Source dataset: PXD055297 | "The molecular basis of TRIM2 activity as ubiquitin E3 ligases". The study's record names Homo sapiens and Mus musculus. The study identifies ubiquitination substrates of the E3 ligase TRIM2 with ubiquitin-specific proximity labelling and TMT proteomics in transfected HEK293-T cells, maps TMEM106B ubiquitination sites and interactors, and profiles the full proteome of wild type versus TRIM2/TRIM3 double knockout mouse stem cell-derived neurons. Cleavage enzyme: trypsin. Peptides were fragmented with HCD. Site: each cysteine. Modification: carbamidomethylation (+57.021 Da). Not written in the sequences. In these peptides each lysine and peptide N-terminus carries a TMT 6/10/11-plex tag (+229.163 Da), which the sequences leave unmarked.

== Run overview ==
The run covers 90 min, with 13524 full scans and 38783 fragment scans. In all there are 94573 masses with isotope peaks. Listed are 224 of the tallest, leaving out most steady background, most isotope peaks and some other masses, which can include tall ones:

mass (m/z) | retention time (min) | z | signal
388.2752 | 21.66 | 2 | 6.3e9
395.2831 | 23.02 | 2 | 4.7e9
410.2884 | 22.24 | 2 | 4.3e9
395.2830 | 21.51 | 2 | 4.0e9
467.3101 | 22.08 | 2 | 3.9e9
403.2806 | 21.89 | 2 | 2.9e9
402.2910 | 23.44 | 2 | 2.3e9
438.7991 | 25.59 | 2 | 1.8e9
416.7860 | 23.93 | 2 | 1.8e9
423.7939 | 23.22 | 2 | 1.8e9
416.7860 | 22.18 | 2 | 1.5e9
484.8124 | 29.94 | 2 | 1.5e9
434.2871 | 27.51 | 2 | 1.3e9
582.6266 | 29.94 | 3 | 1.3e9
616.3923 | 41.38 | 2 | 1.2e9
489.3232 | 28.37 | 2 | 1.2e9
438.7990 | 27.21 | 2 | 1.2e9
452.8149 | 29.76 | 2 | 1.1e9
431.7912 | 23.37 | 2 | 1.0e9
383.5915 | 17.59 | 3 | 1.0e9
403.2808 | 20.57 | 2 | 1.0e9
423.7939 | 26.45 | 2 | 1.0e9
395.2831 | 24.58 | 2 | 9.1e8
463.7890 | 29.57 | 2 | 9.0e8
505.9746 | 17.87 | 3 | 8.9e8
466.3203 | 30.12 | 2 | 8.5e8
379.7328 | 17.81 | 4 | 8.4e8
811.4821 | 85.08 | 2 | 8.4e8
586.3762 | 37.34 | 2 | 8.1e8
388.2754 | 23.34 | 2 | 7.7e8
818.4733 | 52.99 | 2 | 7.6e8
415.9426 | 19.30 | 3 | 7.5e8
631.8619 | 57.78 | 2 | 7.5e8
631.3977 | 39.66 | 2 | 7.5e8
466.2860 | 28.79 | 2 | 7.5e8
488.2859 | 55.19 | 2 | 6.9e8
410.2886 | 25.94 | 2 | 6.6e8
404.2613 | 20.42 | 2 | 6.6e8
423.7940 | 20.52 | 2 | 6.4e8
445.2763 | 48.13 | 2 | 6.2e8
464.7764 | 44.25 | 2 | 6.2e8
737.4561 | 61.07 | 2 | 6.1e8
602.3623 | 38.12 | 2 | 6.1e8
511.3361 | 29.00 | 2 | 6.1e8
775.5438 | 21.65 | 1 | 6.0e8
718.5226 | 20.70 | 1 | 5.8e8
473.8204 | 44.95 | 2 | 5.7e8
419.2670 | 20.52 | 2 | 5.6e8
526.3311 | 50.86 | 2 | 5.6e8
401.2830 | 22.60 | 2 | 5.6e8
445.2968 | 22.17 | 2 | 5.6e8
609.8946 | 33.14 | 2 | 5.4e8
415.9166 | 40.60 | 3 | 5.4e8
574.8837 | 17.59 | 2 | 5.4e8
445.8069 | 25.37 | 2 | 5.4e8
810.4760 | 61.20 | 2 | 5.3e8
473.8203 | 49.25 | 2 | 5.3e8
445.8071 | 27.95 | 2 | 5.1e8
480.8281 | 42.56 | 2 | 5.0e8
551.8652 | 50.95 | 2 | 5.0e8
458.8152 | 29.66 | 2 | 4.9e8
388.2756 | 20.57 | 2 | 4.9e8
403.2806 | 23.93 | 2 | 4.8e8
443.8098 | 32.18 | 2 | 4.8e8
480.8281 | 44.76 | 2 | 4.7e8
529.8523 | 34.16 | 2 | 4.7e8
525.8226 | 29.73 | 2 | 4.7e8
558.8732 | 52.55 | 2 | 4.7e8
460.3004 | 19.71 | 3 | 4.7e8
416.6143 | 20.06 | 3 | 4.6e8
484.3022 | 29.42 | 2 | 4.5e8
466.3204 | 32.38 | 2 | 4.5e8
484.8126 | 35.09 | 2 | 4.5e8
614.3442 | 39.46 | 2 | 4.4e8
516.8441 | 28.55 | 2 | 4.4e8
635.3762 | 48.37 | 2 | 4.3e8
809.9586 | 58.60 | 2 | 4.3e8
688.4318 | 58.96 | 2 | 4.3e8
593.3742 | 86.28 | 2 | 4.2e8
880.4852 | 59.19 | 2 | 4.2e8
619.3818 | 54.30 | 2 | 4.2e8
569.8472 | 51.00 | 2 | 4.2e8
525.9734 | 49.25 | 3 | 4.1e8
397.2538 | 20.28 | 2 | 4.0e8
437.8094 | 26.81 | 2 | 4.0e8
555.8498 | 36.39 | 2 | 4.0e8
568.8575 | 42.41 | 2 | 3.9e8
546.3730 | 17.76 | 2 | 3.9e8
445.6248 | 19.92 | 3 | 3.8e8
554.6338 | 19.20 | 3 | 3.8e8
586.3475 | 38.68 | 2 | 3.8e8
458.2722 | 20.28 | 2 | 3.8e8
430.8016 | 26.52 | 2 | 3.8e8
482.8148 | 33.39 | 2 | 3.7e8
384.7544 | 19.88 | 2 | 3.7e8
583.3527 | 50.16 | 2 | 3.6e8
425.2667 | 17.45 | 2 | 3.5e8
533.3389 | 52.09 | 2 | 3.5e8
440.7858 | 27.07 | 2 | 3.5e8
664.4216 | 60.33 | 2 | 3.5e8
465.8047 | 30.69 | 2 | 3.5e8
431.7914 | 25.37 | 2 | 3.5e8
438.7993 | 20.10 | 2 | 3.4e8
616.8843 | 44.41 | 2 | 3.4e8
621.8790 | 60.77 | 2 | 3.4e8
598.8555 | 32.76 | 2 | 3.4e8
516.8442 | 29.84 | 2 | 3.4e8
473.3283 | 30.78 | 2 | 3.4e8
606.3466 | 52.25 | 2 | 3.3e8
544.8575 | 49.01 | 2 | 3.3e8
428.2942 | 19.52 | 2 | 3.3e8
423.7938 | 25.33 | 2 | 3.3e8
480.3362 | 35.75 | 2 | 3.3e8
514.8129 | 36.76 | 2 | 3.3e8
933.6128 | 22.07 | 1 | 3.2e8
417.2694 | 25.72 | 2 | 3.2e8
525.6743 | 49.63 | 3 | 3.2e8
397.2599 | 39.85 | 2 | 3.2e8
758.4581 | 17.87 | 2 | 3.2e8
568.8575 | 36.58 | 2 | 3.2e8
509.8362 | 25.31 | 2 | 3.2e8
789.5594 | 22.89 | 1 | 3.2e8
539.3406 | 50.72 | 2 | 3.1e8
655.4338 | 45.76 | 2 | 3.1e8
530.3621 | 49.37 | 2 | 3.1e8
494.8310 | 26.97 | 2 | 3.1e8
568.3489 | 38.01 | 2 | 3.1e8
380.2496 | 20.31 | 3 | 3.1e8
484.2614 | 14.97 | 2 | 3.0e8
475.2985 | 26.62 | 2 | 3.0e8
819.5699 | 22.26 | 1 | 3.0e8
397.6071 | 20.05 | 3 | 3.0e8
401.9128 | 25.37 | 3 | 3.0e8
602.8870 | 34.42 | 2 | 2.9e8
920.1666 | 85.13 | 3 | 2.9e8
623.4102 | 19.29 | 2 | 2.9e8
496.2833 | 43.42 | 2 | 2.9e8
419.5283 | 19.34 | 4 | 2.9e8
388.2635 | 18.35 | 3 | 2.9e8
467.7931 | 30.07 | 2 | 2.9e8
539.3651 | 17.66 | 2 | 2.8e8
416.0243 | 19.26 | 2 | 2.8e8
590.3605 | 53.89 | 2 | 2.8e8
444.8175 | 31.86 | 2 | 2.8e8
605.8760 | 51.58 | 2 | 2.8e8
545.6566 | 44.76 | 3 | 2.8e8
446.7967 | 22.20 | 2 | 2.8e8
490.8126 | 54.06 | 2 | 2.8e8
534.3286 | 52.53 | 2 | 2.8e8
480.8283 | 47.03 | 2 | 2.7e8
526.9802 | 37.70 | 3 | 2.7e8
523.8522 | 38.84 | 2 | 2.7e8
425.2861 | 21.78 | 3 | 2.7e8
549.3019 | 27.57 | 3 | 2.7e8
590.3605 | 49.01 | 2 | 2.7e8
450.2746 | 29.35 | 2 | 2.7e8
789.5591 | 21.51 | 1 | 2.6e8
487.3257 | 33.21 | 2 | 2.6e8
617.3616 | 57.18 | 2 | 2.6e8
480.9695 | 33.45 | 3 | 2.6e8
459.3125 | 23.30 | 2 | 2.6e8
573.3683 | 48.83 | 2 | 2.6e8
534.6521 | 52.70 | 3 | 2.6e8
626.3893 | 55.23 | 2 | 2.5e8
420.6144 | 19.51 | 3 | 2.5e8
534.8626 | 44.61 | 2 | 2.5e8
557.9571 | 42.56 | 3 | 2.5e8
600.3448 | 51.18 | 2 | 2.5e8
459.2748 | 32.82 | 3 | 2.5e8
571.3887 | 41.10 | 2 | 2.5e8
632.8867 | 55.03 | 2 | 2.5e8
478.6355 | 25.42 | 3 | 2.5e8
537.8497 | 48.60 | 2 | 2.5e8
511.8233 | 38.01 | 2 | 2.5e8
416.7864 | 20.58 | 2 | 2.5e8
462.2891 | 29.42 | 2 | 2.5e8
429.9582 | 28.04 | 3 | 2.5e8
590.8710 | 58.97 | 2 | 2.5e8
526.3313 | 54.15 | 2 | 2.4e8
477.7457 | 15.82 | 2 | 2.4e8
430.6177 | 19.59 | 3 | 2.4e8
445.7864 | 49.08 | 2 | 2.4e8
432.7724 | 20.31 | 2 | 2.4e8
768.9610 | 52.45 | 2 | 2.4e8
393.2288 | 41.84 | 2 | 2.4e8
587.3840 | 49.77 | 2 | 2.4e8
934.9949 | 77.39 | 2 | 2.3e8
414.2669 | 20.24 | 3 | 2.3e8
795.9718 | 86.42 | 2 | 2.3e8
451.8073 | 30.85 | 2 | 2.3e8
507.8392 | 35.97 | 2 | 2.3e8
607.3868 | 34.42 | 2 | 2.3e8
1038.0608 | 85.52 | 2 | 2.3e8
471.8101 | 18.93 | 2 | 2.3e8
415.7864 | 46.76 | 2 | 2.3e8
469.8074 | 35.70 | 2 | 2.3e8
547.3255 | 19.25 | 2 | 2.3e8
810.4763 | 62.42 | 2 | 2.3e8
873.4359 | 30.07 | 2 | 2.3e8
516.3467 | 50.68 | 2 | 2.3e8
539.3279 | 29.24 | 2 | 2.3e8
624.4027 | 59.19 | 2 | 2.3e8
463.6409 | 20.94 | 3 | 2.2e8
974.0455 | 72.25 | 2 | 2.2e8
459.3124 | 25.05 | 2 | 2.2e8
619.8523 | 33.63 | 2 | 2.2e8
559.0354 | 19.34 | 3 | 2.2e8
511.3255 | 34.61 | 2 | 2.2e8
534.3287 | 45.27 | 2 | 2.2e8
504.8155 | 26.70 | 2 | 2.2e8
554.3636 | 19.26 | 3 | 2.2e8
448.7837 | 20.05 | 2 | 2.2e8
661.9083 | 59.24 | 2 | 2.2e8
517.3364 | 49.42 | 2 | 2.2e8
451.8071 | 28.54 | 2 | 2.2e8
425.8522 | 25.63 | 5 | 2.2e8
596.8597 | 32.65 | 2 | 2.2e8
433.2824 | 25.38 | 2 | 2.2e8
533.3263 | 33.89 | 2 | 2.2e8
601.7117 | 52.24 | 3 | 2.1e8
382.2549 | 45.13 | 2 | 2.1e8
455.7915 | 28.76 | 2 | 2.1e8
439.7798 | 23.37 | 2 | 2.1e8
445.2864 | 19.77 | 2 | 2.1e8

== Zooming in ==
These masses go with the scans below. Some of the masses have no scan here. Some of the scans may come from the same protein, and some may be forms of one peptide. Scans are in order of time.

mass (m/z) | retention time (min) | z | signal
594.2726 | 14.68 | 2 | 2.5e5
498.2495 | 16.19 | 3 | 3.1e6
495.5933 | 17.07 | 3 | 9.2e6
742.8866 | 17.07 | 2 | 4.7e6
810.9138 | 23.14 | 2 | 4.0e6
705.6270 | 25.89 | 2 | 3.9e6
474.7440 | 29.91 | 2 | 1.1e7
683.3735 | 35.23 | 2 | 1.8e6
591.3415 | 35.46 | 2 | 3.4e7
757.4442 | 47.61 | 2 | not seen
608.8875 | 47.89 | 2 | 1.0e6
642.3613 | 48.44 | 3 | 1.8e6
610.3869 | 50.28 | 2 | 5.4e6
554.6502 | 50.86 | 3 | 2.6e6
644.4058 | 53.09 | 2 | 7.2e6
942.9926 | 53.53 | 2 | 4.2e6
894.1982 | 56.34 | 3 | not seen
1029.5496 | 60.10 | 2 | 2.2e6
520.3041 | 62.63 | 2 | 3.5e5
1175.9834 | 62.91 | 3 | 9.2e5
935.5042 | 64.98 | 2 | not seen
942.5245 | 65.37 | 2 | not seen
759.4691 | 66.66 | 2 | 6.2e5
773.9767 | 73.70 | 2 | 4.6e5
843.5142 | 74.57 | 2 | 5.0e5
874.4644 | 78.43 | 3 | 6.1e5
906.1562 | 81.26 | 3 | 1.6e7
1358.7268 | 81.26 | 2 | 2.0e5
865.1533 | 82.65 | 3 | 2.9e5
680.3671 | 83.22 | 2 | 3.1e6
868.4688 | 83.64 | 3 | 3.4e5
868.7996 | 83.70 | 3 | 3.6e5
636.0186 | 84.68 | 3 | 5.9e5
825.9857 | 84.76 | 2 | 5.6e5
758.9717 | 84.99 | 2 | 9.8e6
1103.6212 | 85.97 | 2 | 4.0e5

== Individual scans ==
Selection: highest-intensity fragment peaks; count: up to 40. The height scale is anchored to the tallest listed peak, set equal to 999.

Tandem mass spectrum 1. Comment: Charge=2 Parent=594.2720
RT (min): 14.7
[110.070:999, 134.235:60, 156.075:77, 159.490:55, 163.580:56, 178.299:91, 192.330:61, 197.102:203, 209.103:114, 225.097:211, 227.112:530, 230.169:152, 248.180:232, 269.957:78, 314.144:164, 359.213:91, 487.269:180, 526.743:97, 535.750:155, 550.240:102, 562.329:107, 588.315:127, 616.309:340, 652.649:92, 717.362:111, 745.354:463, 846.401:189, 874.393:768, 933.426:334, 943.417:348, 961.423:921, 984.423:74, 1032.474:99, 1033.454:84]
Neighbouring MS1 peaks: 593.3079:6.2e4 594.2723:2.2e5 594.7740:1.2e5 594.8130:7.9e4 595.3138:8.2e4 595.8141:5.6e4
Peptide call: EQEEESHA (prob. 0.99)
From: G/T mismatch-specific thymine DNA glycosylase (Tdg, P56581)
Interpreted peaks:
immonium H	110.070
internal-SH-28	197.102
y2-18	209.103
internal-SH	225.097
y2	227.112
intact tag	230.169
y3	314.144
b1	359.213
b2	487.269
a3	588.315
b3	616.309
a4	717.362
b4	745.354
a5	846.401
b5	874.393
a6	933.426
b6-18	943.417
b6	961.423

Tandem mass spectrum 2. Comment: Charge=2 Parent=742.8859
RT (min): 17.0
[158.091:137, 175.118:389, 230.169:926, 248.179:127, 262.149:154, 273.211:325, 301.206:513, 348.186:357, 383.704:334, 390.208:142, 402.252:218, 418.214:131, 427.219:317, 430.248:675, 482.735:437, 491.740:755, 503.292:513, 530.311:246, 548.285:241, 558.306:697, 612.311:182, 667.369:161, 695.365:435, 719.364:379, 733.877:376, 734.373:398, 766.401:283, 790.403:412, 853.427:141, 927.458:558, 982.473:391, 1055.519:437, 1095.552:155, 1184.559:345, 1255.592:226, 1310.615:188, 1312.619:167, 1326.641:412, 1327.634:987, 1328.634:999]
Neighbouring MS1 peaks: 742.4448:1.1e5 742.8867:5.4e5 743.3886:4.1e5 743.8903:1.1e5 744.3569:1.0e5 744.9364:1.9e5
Peptide call: AEQHASELQSR (prob. 0.99)
From: Laminin subunit alpha-1 (Lama1, P19137)
Interpreted peaks:
y1-17	158.091
y1	175.118
intact tag	230.169
y2	262.149
a1	273.211
b1	301.206
b5^2	383.704
y3	390.208
a2	402.252
b6-18^2	418.214
b6^2	427.219
b2	430.248
b7-18^2	482.735
b7^2	491.740
y4	503.292
a3	530.311
b8^2	548.285
b3	558.306
b9^2	612.311
a4	667.369
b4	695.365
y6	719.364
precursor-18^2	733.877
precursor-17^2	734.373
b5	766.401
y7	790.403
b6	853.427
y8	927.458
b7	982.473
y9	1055.519
b8	1095.552
y10	1184.559

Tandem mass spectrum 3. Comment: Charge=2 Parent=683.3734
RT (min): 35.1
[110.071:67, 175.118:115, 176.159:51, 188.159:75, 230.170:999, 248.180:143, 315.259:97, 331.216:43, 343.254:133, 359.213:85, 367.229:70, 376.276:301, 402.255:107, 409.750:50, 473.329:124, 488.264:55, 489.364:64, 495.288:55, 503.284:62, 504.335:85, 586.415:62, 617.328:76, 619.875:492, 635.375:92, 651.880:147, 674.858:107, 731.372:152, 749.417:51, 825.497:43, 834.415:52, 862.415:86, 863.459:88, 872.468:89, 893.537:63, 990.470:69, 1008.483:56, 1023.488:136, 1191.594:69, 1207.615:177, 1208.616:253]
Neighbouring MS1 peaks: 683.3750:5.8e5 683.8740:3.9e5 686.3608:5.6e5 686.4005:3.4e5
Peptide call: LCNNMQK (prob. 0.99)
From: Spliceosome associated factor 3, U4/U6 recycling protein (Sart3, Q9JLI8)
Interpreted peaks:
intact tag	230.170
a1	315.259
b1	343.254
y1	376.276
b2	503.284
y2	504.335
b3	617.328
y3	635.375
precursor-17^2	674.858
b4	731.372
y4	749.417
a5	834.415
b5	862.415
y5	863.459
b6	990.470
y6	1023.488

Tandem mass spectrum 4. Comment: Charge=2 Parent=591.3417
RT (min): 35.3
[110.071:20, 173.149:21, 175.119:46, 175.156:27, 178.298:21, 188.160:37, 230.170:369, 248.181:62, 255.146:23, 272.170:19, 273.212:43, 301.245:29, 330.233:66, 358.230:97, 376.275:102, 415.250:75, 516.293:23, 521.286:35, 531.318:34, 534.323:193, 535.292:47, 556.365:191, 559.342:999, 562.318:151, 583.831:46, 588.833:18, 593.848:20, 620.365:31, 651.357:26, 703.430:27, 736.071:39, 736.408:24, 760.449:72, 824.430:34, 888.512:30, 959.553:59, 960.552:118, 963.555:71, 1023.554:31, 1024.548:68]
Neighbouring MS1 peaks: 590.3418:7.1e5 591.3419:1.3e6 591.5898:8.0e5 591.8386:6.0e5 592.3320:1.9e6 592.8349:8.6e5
Peptide call: none found

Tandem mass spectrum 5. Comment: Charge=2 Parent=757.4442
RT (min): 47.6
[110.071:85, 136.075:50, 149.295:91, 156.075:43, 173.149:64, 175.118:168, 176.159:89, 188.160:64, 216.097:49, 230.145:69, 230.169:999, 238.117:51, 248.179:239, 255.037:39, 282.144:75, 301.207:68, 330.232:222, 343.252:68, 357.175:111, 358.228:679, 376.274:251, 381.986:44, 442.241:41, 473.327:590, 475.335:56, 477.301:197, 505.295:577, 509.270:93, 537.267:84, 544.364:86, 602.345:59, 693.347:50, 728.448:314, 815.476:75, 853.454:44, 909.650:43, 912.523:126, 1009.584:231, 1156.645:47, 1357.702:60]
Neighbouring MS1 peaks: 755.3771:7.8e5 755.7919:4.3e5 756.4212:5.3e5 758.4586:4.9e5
Peptide call: QFPPSPSAPK (prob. 0.99)
From: Peroxisomal membrane protein PEX14 (Pex14, Q9R0A0)
Interpreted peaks:
intact tag	230.169
internal-PPS	282.144
a1	330.232
b1	358.228
y1	376.274
y2	473.327
a2	477.301
b2	505.295
internal-PPSPSA	537.267
y3	544.364
b3	602.345
y5	728.448
y6	815.476
y8	1009.584
y9	1156.645

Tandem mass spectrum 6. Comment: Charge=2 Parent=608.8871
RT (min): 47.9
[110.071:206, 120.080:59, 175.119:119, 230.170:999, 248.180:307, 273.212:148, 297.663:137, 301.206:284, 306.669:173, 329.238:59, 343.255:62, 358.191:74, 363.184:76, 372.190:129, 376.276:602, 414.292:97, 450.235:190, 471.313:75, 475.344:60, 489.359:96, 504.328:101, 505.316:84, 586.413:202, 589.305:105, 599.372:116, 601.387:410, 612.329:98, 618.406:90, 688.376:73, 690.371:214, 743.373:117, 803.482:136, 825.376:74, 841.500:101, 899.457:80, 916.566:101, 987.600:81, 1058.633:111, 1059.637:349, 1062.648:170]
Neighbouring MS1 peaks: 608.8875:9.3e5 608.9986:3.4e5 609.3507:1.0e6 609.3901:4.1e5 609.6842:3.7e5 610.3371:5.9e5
Peptide call: ALGQLEK (prob. 0.99)
From: Spliceosome associated factor 3, U4/U6 recycling protein (Sart3, Q9JLI8)
Interpreted peaks:
intact tag	230.170
a1	273.212
b1	301.206
y1	376.276
b2	414.292
b3	471.313
y2	505.316
b4	599.372
y3	618.406
y5	803.482
b6	841.500
y6	916.566
Probable co-eluting peptide: AHSSMVGVNLPQK [z=3] - y3 601.387, b4 612.329, b5 743.373, b7 899.457

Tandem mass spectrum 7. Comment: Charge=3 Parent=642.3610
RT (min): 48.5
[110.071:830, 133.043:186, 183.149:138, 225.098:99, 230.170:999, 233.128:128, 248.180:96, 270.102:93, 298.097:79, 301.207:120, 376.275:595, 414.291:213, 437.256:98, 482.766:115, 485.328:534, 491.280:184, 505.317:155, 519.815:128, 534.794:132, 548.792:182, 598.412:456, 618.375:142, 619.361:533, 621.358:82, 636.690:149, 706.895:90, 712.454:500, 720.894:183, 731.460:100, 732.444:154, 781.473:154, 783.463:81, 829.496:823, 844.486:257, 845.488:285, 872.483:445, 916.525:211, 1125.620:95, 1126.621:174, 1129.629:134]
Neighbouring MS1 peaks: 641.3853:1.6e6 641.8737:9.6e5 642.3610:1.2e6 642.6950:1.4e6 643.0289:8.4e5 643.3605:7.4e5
Peptide call: ALALNCHSPINEK (prob. 0.99)
From: E3 ubiquitin-protein ligase UHRF1 (Uhrf1, Q8VDF2)
Interpreted peaks:
immonium H	110.071
immonium C(cam)	133.043
internal-HS	225.098
intact tag	230.170
internal-CH-28	270.102
internal-CH	298.097
b1	301.207
y1	376.275
b2	414.291
b3	485.328
y2	505.317
b8^2	548.792
b4	598.412
y3	619.361
precursor-17^3	636.690
b5	712.454
y4	732.444
y5	829.496
a6	844.486
b6	872.483
y6	916.525

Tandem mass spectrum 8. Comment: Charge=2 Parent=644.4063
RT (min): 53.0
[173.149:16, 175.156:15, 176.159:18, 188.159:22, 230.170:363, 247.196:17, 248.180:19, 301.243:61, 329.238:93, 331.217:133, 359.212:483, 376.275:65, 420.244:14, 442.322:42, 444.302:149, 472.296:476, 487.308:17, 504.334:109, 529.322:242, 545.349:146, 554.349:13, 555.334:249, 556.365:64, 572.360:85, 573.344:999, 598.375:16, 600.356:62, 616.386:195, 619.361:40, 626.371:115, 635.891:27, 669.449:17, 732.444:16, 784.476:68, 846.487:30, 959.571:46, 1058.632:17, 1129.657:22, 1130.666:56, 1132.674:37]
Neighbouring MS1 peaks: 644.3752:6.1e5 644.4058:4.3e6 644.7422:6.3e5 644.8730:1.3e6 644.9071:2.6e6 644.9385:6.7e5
Peptide call: VLNIDQK (prob. 0.90)
From: Protein archease (Zbtb8os, Q505B7)
Interpreted peaks:
intact tag	230.170
a1	301.243
b1	329.238
y1	376.275
b2	442.322
y2-17	487.308
y2	504.334
b3	556.365
y3	619.361
precursor-17^2	635.891
b4	669.449
y4	732.444
b5	784.476
y5	846.487
y6	959.571

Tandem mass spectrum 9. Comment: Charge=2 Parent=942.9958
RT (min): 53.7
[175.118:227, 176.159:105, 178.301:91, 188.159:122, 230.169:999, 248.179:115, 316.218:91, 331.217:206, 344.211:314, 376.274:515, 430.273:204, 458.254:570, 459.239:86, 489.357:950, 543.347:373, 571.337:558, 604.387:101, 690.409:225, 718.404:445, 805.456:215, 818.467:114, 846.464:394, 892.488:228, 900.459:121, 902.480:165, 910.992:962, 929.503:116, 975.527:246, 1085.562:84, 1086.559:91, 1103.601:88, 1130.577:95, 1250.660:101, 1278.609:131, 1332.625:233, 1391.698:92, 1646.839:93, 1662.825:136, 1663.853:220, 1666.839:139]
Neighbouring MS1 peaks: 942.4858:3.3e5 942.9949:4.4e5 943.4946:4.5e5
Peptide call: NNLFQM[Oxidation]SNSDIK (prob. 0.99)
From: Transmembrane anterior posterior transformation protein 1 (Tapt1, Q4VBD2)
Interpreted peaks:
intact tag	230.169
a1	316.218
b1	344.211
y1	376.274
b2	458.254
y2	489.357
a3	543.347
b3	571.337
y3	604.387
a4	690.409
b4	718.404
y5	805.456
a5	818.467
b5	846.464
y6	892.488
precursor-64^2	910.992
b6-64	929.503
y7-64	975.527
b8-64	1130.577
y9-64	1250.660
b10-64	1332.625

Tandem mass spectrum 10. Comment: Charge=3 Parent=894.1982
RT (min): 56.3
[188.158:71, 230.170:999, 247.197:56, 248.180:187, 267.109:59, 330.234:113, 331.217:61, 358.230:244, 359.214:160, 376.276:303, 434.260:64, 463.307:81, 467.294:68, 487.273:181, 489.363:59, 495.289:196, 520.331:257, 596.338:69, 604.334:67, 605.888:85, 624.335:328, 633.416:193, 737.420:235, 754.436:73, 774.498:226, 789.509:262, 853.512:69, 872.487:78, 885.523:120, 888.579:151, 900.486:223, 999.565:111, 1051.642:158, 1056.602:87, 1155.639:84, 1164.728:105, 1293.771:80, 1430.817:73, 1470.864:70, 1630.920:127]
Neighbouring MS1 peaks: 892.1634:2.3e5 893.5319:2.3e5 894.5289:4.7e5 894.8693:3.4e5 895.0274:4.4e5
Peptide call: EQPGLVKPPTSSVQPTSLK (prob. 0.90)
From: Brother of CDO (Boc, Q6AZB0)
Interpreted peaks:
intact tag	230.170
a1	331.217
b1	359.214
y1	376.276
b2	487.273
y2	489.363
b7^2	605.888
b4-17	624.335
b5-17	737.420
b5	754.436
y5	774.498
b6	853.512
y6-17	885.523
y12	1470.864
Probable co-eluting peptide: QHELYVGVLGSK [z=2] - b2 495.289, y3 520.331, y4 633.416, y6 789.509, y7 888.579, b5 900.486, y8 1051.642, b8 1155.639, y9 1164.728, y10 1293.771

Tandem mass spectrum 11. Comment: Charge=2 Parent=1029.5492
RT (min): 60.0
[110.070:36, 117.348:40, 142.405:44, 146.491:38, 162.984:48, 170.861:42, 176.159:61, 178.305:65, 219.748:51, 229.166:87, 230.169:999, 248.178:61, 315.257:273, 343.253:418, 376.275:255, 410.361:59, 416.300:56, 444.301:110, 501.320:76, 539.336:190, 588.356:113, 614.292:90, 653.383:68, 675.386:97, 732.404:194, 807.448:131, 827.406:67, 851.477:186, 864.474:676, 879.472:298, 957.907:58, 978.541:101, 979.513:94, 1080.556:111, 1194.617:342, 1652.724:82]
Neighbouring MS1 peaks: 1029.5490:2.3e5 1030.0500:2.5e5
Peptide call: LTGSSGFVTDGPGNYK (prob. 0.99)
From: Attractin (Atrn, Q9WU60)
Interpreted peaks:
intact tag	230.169
a1	315.257
b1	343.253
y1	376.275
a2	416.300
b2	444.301
b3	501.320
y2	539.336
b4	588.356
y3	653.383
b5	675.386
b6	732.404
y5	807.448
a7	851.477
y6	864.474
b7	879.472
b8	978.541
y7	979.513
y8	1080.556
b10	1194.617

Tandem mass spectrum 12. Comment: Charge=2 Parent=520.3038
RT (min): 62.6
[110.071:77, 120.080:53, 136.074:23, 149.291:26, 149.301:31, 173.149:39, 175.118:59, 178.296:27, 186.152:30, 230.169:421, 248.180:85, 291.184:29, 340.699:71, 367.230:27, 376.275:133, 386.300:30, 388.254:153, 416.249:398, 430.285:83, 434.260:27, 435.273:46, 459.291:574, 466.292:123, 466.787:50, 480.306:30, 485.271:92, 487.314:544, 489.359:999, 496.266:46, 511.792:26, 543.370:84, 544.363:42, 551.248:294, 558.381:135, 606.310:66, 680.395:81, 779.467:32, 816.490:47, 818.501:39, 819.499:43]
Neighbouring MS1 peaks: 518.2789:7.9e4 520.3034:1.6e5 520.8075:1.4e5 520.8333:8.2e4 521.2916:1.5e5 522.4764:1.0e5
Peptide call: none found

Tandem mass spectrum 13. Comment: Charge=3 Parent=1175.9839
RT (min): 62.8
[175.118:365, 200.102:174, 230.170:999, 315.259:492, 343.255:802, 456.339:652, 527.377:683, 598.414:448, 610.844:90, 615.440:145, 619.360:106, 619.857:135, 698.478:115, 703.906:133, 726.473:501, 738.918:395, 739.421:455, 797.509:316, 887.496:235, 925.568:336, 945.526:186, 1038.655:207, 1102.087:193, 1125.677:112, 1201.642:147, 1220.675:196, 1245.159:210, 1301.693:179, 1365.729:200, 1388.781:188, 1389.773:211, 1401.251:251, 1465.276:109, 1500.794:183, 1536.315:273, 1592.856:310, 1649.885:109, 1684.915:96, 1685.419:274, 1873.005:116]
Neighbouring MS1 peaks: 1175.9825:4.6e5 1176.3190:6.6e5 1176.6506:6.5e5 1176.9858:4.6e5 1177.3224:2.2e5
Peptide call: ILAAQAQLSAQGGAQPSVEAPAPPRPTATQLTR (prob. 0.90)
From: Mitochondrial glutamate carrier 1 (Slc25a22, Q9D6M3)
Interpreted peaks:
y1	175.118
internal-AQ	200.102
intact tag	230.170
a1	315.259
b1	343.255
b2	456.339
b3	527.377
b4	598.414
y11-17^2	610.844
y11^2	619.360
y11^2 M+1	619.857
a5	698.478
b5	726.473
y14^2	738.918
y14^2 M+1	739.421
b6	797.509
y8	887.496
b7	925.568
b8	1038.655
b9	1125.677
y11-17	1220.675

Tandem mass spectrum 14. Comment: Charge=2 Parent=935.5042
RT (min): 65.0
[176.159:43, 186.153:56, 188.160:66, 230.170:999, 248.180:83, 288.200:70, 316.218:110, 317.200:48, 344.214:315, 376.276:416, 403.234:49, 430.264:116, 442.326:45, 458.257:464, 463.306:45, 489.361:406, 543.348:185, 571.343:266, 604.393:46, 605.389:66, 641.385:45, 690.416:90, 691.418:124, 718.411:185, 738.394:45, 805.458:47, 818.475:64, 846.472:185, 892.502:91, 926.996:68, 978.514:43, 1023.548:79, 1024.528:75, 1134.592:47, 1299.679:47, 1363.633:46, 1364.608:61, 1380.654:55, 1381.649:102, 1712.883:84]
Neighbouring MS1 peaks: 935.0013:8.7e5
Peptide call: NNLFQMSNSDIK with an M+1 precursor (prob. 0.99)
From: Transmembrane anterior posterior transformation protein 1 (Tapt1, Q4VBD2)
Interpreted peaks:
intact tag	230.170
a1	316.218
b1	344.214
y1	376.276
a2	430.264
b2	458.257
y2	489.361
a3	543.348
b3	571.343
y3	604.393
a4	690.416
y4	691.418
b4	718.411
y5	805.458
a5	818.475
b5	846.472
y6	892.502
y7	1023.548
b10-17	1363.633
b10	1380.654
b10 M+1	1381.649

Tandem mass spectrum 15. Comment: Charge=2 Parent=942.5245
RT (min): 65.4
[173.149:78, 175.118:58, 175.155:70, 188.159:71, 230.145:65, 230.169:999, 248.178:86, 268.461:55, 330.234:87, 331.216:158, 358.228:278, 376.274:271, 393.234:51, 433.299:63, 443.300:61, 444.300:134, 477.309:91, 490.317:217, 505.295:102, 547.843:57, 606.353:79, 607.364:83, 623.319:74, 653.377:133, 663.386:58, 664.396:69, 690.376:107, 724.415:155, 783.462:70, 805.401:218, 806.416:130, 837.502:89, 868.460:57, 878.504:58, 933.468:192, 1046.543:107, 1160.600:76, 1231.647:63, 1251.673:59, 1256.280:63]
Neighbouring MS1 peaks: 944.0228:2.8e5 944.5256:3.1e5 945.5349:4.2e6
Peptide call: QFQGDQLLAYGGK with an M+1 precursor (prob. 0.98)
From: Laminin subunit alpha-1 (Lama1, P19137)
Interpreted peaks:
intact tag	230.169
a1	330.234
b1	358.228
y1	376.274
y2	433.299
y3	490.317
b2	505.295
y4	653.377
b4	690.376
y5	724.415
b5	805.401
y6	837.502
b6	933.468
b7	1046.543

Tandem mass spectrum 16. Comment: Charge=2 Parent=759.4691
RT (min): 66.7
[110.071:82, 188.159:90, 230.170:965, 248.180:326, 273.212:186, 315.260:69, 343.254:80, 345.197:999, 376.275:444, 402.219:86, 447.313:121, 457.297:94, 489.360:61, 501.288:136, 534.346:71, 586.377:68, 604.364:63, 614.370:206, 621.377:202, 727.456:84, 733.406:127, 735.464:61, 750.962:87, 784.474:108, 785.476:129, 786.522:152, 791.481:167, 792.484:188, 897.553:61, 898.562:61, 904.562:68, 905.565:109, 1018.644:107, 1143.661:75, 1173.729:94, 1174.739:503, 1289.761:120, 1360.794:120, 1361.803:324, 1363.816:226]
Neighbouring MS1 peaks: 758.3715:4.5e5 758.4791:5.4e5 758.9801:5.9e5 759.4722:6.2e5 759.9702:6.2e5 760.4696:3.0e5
Peptide call: N[Deamidated]GVLLGISSAK (prob. 0.99)
From: Laminin subunit alpha-1 (Lama1, P19137)
Interpreted peaks:
intact tag	230.170
b1	345.197
y1	376.275
b2	402.219
y2	447.313
b3	501.288
y3	534.346
a4	586.377
b4	614.370
y4	621.377
b5	727.456
precursor-17^2	750.962
b6	784.474
y6	791.481
b7	897.553
b7 M+1	898.562
y7	904.562
y10	1173.729

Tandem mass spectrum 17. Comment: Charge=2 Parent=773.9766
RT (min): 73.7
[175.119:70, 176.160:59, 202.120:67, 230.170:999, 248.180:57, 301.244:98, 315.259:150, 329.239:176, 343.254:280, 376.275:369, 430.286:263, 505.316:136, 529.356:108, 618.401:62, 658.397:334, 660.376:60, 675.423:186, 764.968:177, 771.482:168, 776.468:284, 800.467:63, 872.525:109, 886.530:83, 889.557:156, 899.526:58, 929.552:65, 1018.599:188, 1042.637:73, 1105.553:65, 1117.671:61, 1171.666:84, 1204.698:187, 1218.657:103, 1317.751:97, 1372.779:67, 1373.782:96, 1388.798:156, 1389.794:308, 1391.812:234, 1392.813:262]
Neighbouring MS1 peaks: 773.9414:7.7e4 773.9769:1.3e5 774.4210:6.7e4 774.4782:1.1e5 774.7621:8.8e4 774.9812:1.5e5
Peptide call: LSVEITGLEK (prob. 0.99)
From: Brother of CDO (Boc, Q6AZB0)
Interpreted peaks:
intact tag	230.170
a1	315.259
b1	343.254
y1	376.275
b2	430.286
y2	505.316
b3	529.356
y3	618.401
b4	658.397
y4	675.423
precursor-18^2	764.968
b5	771.482
y5	776.468
b6	872.525
y6	889.557
b7	929.552
y7	1018.599
b8	1042.637
y8	1117.671
b9	1171.666
y9	1204.698

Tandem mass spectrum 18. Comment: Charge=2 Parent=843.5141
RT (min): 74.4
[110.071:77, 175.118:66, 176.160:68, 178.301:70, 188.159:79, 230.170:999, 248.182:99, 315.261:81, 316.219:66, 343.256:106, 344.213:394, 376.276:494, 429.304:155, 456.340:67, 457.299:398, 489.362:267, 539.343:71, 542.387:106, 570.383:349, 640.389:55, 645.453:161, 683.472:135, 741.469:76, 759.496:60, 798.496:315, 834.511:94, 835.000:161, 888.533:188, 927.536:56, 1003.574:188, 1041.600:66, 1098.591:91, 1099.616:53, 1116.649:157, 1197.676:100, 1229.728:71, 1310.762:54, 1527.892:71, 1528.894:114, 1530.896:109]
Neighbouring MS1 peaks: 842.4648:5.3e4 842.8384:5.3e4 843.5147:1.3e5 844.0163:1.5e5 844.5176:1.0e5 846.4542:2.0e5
Peptide call: NLLLDENGVLK (prob. 0.99)
From: Cyclin-dependent kinase 7 (Cdk7, Q03147)
Interpreted peaks:
intact tag	230.170
a1	316.219
b1	344.213
y1	376.276
a2	429.304
b2	457.299
y2	489.362
a3	542.387
b3	570.383
y4	645.453
b4	683.472
y5	759.496
b5	798.496
precursor-18^2	834.511
precursor-17^2	835.000
y6	888.533
b6	927.536
y7	1003.574
b8	1098.591
y8-17	1099.616
y8	1116.649
b9	1197.676
y9	1229.728
b10	1310.762

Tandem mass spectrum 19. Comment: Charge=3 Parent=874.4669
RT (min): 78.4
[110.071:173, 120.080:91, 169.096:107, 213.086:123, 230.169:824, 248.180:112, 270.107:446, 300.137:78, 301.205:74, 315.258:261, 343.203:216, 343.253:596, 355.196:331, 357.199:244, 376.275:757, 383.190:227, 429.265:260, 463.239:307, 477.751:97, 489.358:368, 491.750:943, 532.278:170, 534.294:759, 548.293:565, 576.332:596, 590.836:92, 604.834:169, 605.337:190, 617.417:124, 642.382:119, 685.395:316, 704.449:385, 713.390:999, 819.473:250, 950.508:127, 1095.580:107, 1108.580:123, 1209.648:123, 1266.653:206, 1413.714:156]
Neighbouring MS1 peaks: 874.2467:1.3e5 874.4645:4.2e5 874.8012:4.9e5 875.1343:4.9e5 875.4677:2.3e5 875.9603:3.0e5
Peptide call: AQFHPDGLIFGTGTMDSQIK (prob. 0.99)
From: Pre-mRNA-processing factor 19 (Prpf19, Q99KP6)
Interpreted peaks:
immonium H	110.071
immonium F	120.080
internal-PD	213.086
intact tag	230.169
internal-PDG	270.107
b1	301.205
b4^2	357.199
y1	376.275
internal-PDGL	383.190
b2	429.265
b6^2	463.239
y2	489.358
b7^2	491.750
b8^2	548.293
b3	576.332
b9^2	604.834
b9^2 M+1	605.337
y3	617.417
a4	685.395
y4	704.449
b4	713.390
y5	819.473
y6	950.508
b8	1095.580
y8	1108.580
y10	1266.653
y11	1413.714

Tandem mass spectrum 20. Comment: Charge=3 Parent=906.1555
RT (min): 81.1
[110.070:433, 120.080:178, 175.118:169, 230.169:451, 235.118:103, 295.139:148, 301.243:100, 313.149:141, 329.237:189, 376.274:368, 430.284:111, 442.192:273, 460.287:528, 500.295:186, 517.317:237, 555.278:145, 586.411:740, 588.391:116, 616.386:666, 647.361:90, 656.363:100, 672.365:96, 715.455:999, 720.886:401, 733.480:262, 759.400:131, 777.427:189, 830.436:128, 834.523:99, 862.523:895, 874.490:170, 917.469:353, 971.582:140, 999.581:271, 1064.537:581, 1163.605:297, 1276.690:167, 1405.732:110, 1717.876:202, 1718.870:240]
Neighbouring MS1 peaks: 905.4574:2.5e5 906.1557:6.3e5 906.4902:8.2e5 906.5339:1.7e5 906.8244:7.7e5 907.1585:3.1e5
Peptide call: VTSVVFHPSQELVFSASPDATIR (prob. 0.99)
From: Pre-mRNA-processing factor 19 (Prpf19, Q99KP6)
Interpreted peaks:
immonium H	110.070
immonium F	120.080
y1	175.118
intact tag	230.169
internal-HP	235.118
internal-PSQ-18	295.139
a1	301.243
internal-PSQ	313.149
b1	329.237
b2	430.284
internal-PSQE	442.192
y4	460.287
b7^2	500.295
b3	517.317
internal-PSQEL	555.278
a4	588.391
b4	616.386
b10-18^2	647.361
b10^2	656.363
y6	672.365
b5	715.455
b11^2	720.886
y7	759.400
b12^2	777.427
y8	830.436
a6	834.523
b6	862.523
y9	917.469
a7	971.582
b7	999.581
y10	1064.537
y11	1163.605
y12	1276.690
y13	1405.732
y16	1717.876
y16 M+1	1718.870

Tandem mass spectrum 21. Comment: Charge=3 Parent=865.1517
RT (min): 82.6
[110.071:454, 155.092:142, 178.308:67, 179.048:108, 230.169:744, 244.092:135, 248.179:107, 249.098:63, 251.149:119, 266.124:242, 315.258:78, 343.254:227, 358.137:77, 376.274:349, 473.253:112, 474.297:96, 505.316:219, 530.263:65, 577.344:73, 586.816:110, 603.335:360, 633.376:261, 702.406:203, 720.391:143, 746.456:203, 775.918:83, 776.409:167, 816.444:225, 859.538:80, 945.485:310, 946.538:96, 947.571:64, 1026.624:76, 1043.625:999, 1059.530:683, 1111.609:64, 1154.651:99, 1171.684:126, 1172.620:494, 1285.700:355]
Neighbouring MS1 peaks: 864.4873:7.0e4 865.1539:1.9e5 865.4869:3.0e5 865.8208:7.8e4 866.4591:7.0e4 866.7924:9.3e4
Peptide call: LMEVNENILHQPSLLQEK (prob. 0.99)
From: Protein Abitram (Abitram, Q80ZQ9)
Interpreted peaks:
immonium H	110.071
intact tag	230.169
internal-NE	244.092
internal-LH	251.149
internal-HQ	266.124
a1	315.258
b1	343.254
internal-NEN	358.137
y1	376.274
b2	474.297
y2	505.316
y8-18^2	577.344
b3	603.335
y3	633.376
b4	702.406
y4	746.456
b11^2	775.918
b5	816.444
y5	859.538
b6	945.485
y7	1043.625
b7	1059.530
y8-17	1154.651
y8	1171.684
b8	1172.620
b9	1285.700

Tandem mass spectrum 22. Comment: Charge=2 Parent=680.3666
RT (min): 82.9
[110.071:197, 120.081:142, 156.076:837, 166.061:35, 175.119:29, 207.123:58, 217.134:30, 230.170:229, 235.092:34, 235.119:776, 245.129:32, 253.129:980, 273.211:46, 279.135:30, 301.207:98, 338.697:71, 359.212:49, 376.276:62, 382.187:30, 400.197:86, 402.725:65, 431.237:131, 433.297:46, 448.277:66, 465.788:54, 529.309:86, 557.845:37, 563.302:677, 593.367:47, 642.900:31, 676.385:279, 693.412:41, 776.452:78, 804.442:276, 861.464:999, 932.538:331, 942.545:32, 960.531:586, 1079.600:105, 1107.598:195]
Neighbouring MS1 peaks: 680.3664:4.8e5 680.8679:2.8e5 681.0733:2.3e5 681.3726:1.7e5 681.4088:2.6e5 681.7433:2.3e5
Peptide call: AFDLQGVFPH (prob. 0.99)
From: Laminin subunit alpha-1 (Lama1, P19137)
Interpreted peaks:
immonium H	110.071
immonium F	120.081
y1	156.076
internal-FP-28	217.134
intact tag	230.170
y2-18	235.119
internal-FP	245.129
y2	253.129
a1	273.211
b1	301.207
y3-18	382.187
y3	400.197
b2	448.277
b3	563.302
b4	676.385
a5	776.452
b5	804.442
b6	861.464
a7	932.538
b7	960.531
a8	1079.600
b8	1107.598

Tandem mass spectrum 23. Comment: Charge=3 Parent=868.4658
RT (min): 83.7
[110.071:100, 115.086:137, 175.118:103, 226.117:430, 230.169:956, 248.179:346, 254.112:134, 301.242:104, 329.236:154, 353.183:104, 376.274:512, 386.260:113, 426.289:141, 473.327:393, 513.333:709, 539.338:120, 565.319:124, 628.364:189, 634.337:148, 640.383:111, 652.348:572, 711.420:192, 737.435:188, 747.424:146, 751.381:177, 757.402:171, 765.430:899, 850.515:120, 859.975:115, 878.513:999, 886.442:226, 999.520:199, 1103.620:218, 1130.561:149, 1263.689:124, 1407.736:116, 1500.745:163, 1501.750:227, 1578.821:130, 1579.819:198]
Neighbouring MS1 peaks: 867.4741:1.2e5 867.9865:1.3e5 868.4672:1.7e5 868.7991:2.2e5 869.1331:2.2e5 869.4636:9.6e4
Peptide call: TSFSLLPQPSSVMLEEDHK (prob. 0.99)
From: Zinc finger CCHC domain-containing protein 8 (Zcchc8, Q9CYA6)
Interpreted peaks:
immonium H	110.071
internal-PQ	226.117
intact tag	230.169
y1	376.274
y2	513.333
b3	565.319
y3	628.364
b4-18	634.337
b4	652.348
a5	737.435
b5-18	747.424
y4	757.402
b5	765.430
a6	850.515
b6	878.513
y5	886.442
y6	999.520
b8	1103.620
y7	1130.561
y11	1500.745
y11 M+1	1501.750

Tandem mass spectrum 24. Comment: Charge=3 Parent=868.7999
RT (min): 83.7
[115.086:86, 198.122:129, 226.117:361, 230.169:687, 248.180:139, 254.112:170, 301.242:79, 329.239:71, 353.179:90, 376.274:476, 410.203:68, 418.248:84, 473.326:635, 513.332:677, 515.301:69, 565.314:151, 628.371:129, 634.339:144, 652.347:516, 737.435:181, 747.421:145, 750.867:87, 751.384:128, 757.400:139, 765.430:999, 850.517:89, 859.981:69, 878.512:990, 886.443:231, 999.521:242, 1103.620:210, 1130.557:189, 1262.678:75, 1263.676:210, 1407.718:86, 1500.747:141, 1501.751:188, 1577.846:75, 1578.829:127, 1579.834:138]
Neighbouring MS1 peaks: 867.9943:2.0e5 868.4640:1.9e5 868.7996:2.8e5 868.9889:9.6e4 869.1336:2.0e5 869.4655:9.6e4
Peptide call: TSFSLLPQPSSVMLEEDHK with an M+1 precursor (prob. 0.99)
From: Zinc finger CCHC domain-containing protein 8 (Zcchc8, Q9CYA6)
Interpreted peaks:
internal-PQ-28	198.122
internal-PQ	226.117
intact tag	230.169
y1	376.274
internal-PQPS	410.203
b2	418.248
y2	513.332
b3	565.314
b4-18	634.339
b4	652.347
a5	737.435
b5-18	747.421
y4	757.400
b5	765.430
a6	850.517
b6	878.512
y5	886.443
y6	999.521
b8	1103.620
y7	1130.557
y11	1500.747
y11 M+1	1501.751

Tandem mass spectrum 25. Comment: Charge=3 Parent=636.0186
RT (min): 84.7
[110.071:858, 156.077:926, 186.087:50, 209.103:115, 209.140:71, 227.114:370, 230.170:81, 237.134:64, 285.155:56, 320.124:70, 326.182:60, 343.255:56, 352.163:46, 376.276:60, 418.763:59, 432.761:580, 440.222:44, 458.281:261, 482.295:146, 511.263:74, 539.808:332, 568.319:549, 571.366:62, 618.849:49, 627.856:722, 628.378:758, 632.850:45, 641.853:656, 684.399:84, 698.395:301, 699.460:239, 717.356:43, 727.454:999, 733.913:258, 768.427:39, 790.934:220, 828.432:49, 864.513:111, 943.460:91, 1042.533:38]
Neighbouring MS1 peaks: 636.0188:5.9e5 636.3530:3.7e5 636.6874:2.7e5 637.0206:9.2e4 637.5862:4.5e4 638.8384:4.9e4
Peptide call: IDLGVHVDGFIANVAH (prob. 0.99)
From: Proliferation-associated protein 2G4 (Pa2g4, P50580)
Interpreted peaks:
immonium H	110.071
y1	156.077
internal-AN	186.087
y2-18	209.103
internal-VH-28	209.140
y2	227.114
intact tag	230.170
internal-VH	237.134
internal-ANV	285.155
internal-DGF	320.124
y3	326.182
b1	343.255
internal-HVD	352.163
b6^2	432.761
y4	440.222
b2	458.281
b7^2	482.295
y5	511.263
b8^2	539.808
b9^2	568.319
b3	571.366
b10-18^2	632.850
b10^2	641.853
b11^2	698.395
a5	699.460
b5	727.454
b12^2	733.913
b13^2	790.934
y8	828.432
b6	864.513
y9	943.460
y10	1042.533

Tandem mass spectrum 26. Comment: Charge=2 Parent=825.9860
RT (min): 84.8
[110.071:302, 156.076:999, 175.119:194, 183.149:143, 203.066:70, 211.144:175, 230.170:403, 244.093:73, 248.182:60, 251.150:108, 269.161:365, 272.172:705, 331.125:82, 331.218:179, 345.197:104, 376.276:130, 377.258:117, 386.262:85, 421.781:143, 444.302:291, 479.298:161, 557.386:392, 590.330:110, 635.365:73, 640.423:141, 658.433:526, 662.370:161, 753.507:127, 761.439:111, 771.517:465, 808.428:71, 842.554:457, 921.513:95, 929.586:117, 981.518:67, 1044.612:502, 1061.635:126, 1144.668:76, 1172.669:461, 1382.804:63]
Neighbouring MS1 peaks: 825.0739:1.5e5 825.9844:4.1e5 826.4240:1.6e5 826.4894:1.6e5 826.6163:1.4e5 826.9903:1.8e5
Peptide call: TLITLASDQPLLH (prob. 0.99)
From: Laminin subunit alpha-1 (Lama1, P19137)
Interpreted peaks:
immonium H	110.071
y1	156.076
internal-PL-28	183.149
internal-SD	203.066
internal-PL	211.144
intact tag	230.170
internal-DQ	244.093
y2-18	251.150
y2	269.161
internal-SDQ	331.125
b1	331.218
b2	444.302
y4	479.298
b3	557.386
y5-17	590.330
b4-18	640.423
b4	658.433
b5-18	753.507
b5	771.517
b6	842.554
b7	929.586
b8	1044.612
b9	1172.669
b11	1382.804

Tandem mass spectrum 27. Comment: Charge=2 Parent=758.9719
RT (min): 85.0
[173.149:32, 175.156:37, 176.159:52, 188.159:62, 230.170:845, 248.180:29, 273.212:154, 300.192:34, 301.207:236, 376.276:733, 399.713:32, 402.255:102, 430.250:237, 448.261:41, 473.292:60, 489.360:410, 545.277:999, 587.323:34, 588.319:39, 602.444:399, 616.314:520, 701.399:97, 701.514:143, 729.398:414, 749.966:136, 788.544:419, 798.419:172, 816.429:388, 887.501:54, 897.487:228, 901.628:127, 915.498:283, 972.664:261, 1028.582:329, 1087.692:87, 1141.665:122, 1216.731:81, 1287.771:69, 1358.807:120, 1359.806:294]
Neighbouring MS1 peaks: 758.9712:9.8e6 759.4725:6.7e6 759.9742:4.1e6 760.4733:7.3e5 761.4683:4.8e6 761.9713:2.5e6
Peptide call: AEDAISVLLK (prob. 0.99)
From: Hook homolog 3 (Drosophila) (Hook3, Q5BKS5)
Interpreted peaks:
intact tag	230.170
a1	273.212
internal-ISV	300.192
b1	301.207
y1	376.276
a2	402.255
b2	430.250
y2	489.360
b3	545.277
a4	588.319
y3	602.444
b4	616.314
a5	701.399
y4	701.514
b5	729.398
precursor-18^2	749.966
y5	788.544
b6-18	798.419
b6	816.429
a7	887.501
b7-18	897.487
y6	901.628
b7	915.498
y7	972.664
b8	1028.582
y8	1087.692
b9	1141.665
y9	1216.731

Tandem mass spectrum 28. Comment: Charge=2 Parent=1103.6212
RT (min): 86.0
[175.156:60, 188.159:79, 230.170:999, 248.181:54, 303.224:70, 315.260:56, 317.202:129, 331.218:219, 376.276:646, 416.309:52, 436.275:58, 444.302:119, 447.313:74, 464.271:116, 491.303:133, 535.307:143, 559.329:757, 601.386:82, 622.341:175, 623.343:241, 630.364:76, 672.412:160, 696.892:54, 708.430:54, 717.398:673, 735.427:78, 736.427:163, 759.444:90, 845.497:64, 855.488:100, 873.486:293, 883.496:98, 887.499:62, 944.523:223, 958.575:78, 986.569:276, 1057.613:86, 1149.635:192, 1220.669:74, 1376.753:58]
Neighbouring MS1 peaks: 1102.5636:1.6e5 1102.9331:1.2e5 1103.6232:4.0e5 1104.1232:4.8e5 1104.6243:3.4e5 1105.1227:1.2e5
Peptide call: TIDISNLYIGGLPEDK (prob. 0.99)
From: Laminin subunit alpha-1 (Lama1, P19137)
Interpreted peaks:
intact tag	230.170
a1	303.224
b1	331.218
y1	376.276
a2	416.309
b2	444.302
y2	491.303
b3	559.329
b4	672.412
y4	717.398
b5	759.444
a6	845.497
b6	873.486
y6	887.499
y7	944.523
a7	958.575
b7	986.569
y8	1057.613
b8	1149.635
y9	1220.669
b11	1376.753

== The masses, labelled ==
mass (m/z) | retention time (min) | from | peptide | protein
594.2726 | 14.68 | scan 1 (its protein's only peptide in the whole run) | EQEEESHA | Tdg (rests on one peptide)
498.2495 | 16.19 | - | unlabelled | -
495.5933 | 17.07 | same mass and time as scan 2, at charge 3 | AEQHASELQSR | Lama1
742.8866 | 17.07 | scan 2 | AEQHASELQSR | Lama1
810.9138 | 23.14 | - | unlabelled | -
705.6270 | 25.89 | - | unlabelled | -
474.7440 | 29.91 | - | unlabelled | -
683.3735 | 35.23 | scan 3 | LCNNMQK | Sart3
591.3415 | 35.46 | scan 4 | unlabelled | -
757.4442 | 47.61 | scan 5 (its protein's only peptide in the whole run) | QFPPSPSAPK | Pex14 (rests on one peptide)
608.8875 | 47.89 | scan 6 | ALGQLEK | Sart3
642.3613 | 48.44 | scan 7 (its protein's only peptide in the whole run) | ALALNCHSPINEK | Uhrf1 (rests on one peptide)
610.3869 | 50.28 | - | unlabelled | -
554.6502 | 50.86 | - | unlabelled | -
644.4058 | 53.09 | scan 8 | VLNIDQK | Zbtb8os
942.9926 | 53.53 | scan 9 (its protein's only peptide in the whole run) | NNLFQM[Oxidation]SNSDIK | Tapt1 (rests on one peptide)
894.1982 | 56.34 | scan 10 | EQPGLVKPPTSSVQPTSLK | Boc
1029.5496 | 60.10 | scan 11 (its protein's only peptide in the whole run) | LTGSSGFVTDGPGNYK | Atrn (rests on one peptide)
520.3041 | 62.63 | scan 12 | unlabelled | -
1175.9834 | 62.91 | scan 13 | ILAAQAQLSAQGGAQPSVEAPAPPRPTATQLTR | Slc25a22
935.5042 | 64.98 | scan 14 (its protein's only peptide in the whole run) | NNLFQMSNSDIK with an M+1 precursor | Tapt1 (rests on one peptide)
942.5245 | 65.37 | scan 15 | QFQGDQLLAYGGK with an M+1 precursor | Lama1
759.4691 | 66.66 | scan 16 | N[Deamidated]GVLLGISSAK | Lama1
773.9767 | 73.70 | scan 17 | LSVEITGLEK | Boc
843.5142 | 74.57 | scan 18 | NLLLDENGVLK | Cdk7
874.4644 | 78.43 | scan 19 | AQFHPDGLIFGTGTMDSQIK | Prpf19
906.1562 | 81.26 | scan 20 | VTSVVFHPSQELVFSASPDATIR | Prpf19
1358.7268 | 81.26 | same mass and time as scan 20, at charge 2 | VTSVVFHPSQELVFSASPDATIR | Prpf19
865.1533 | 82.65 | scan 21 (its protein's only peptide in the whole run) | LMEVNENILHQPSLLQEK | Abitram (rests on one peptide)
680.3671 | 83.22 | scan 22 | AFDLQGVFPH | Lama1
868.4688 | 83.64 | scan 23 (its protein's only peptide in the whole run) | TSFSLLPQPSSVMLEEDHK | Zcchc8 (rests on one peptide)
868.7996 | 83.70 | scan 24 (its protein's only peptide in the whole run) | TSFSLLPQPSSVMLEEDHK with an M+1 precursor | Zcchc8 (rests on one peptide)
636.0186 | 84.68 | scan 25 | IDLGVHVDGFIANVAH | Pa2g4
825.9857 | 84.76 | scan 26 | TLITLASDQPLLH | Lama1
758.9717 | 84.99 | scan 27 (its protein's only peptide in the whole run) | AEDAISVLLK | Hook3 (rests on one peptide)
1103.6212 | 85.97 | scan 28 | TIDISNLYIGGLPEDK | Lama1

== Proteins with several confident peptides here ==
- Scans 2, 15, 16, 22, 26 and 28: 6 peptides of Laminin subunit alpha-1 (Lama1, P19137). These scans cover residues 1175-1187, 1231-1243, 1878-1888, 2623-2638, 2934-2944 and 3067-3076 of its 3083 residues.
- Scans 3 and 6: 2 peptides of Spliceosome associated factor 3, U4/U6 recycling protein (Sart3, Q9JLI8). These scans cover residues 289-295 and 486-492 of its 962 residues.
- Scans 10 and 17: 2 peptides of Brother of CDO (Boc, Q6AZB0). These scans cover residues 439-457 and 659-668 of its 1110 residues.
- Scans 19 and 20: 2 peptides of Pre-mRNA-processing factor 19 (Prpf19, Q99KP6). These scans cover residues 267-289 and 356-375 of its 504 residues.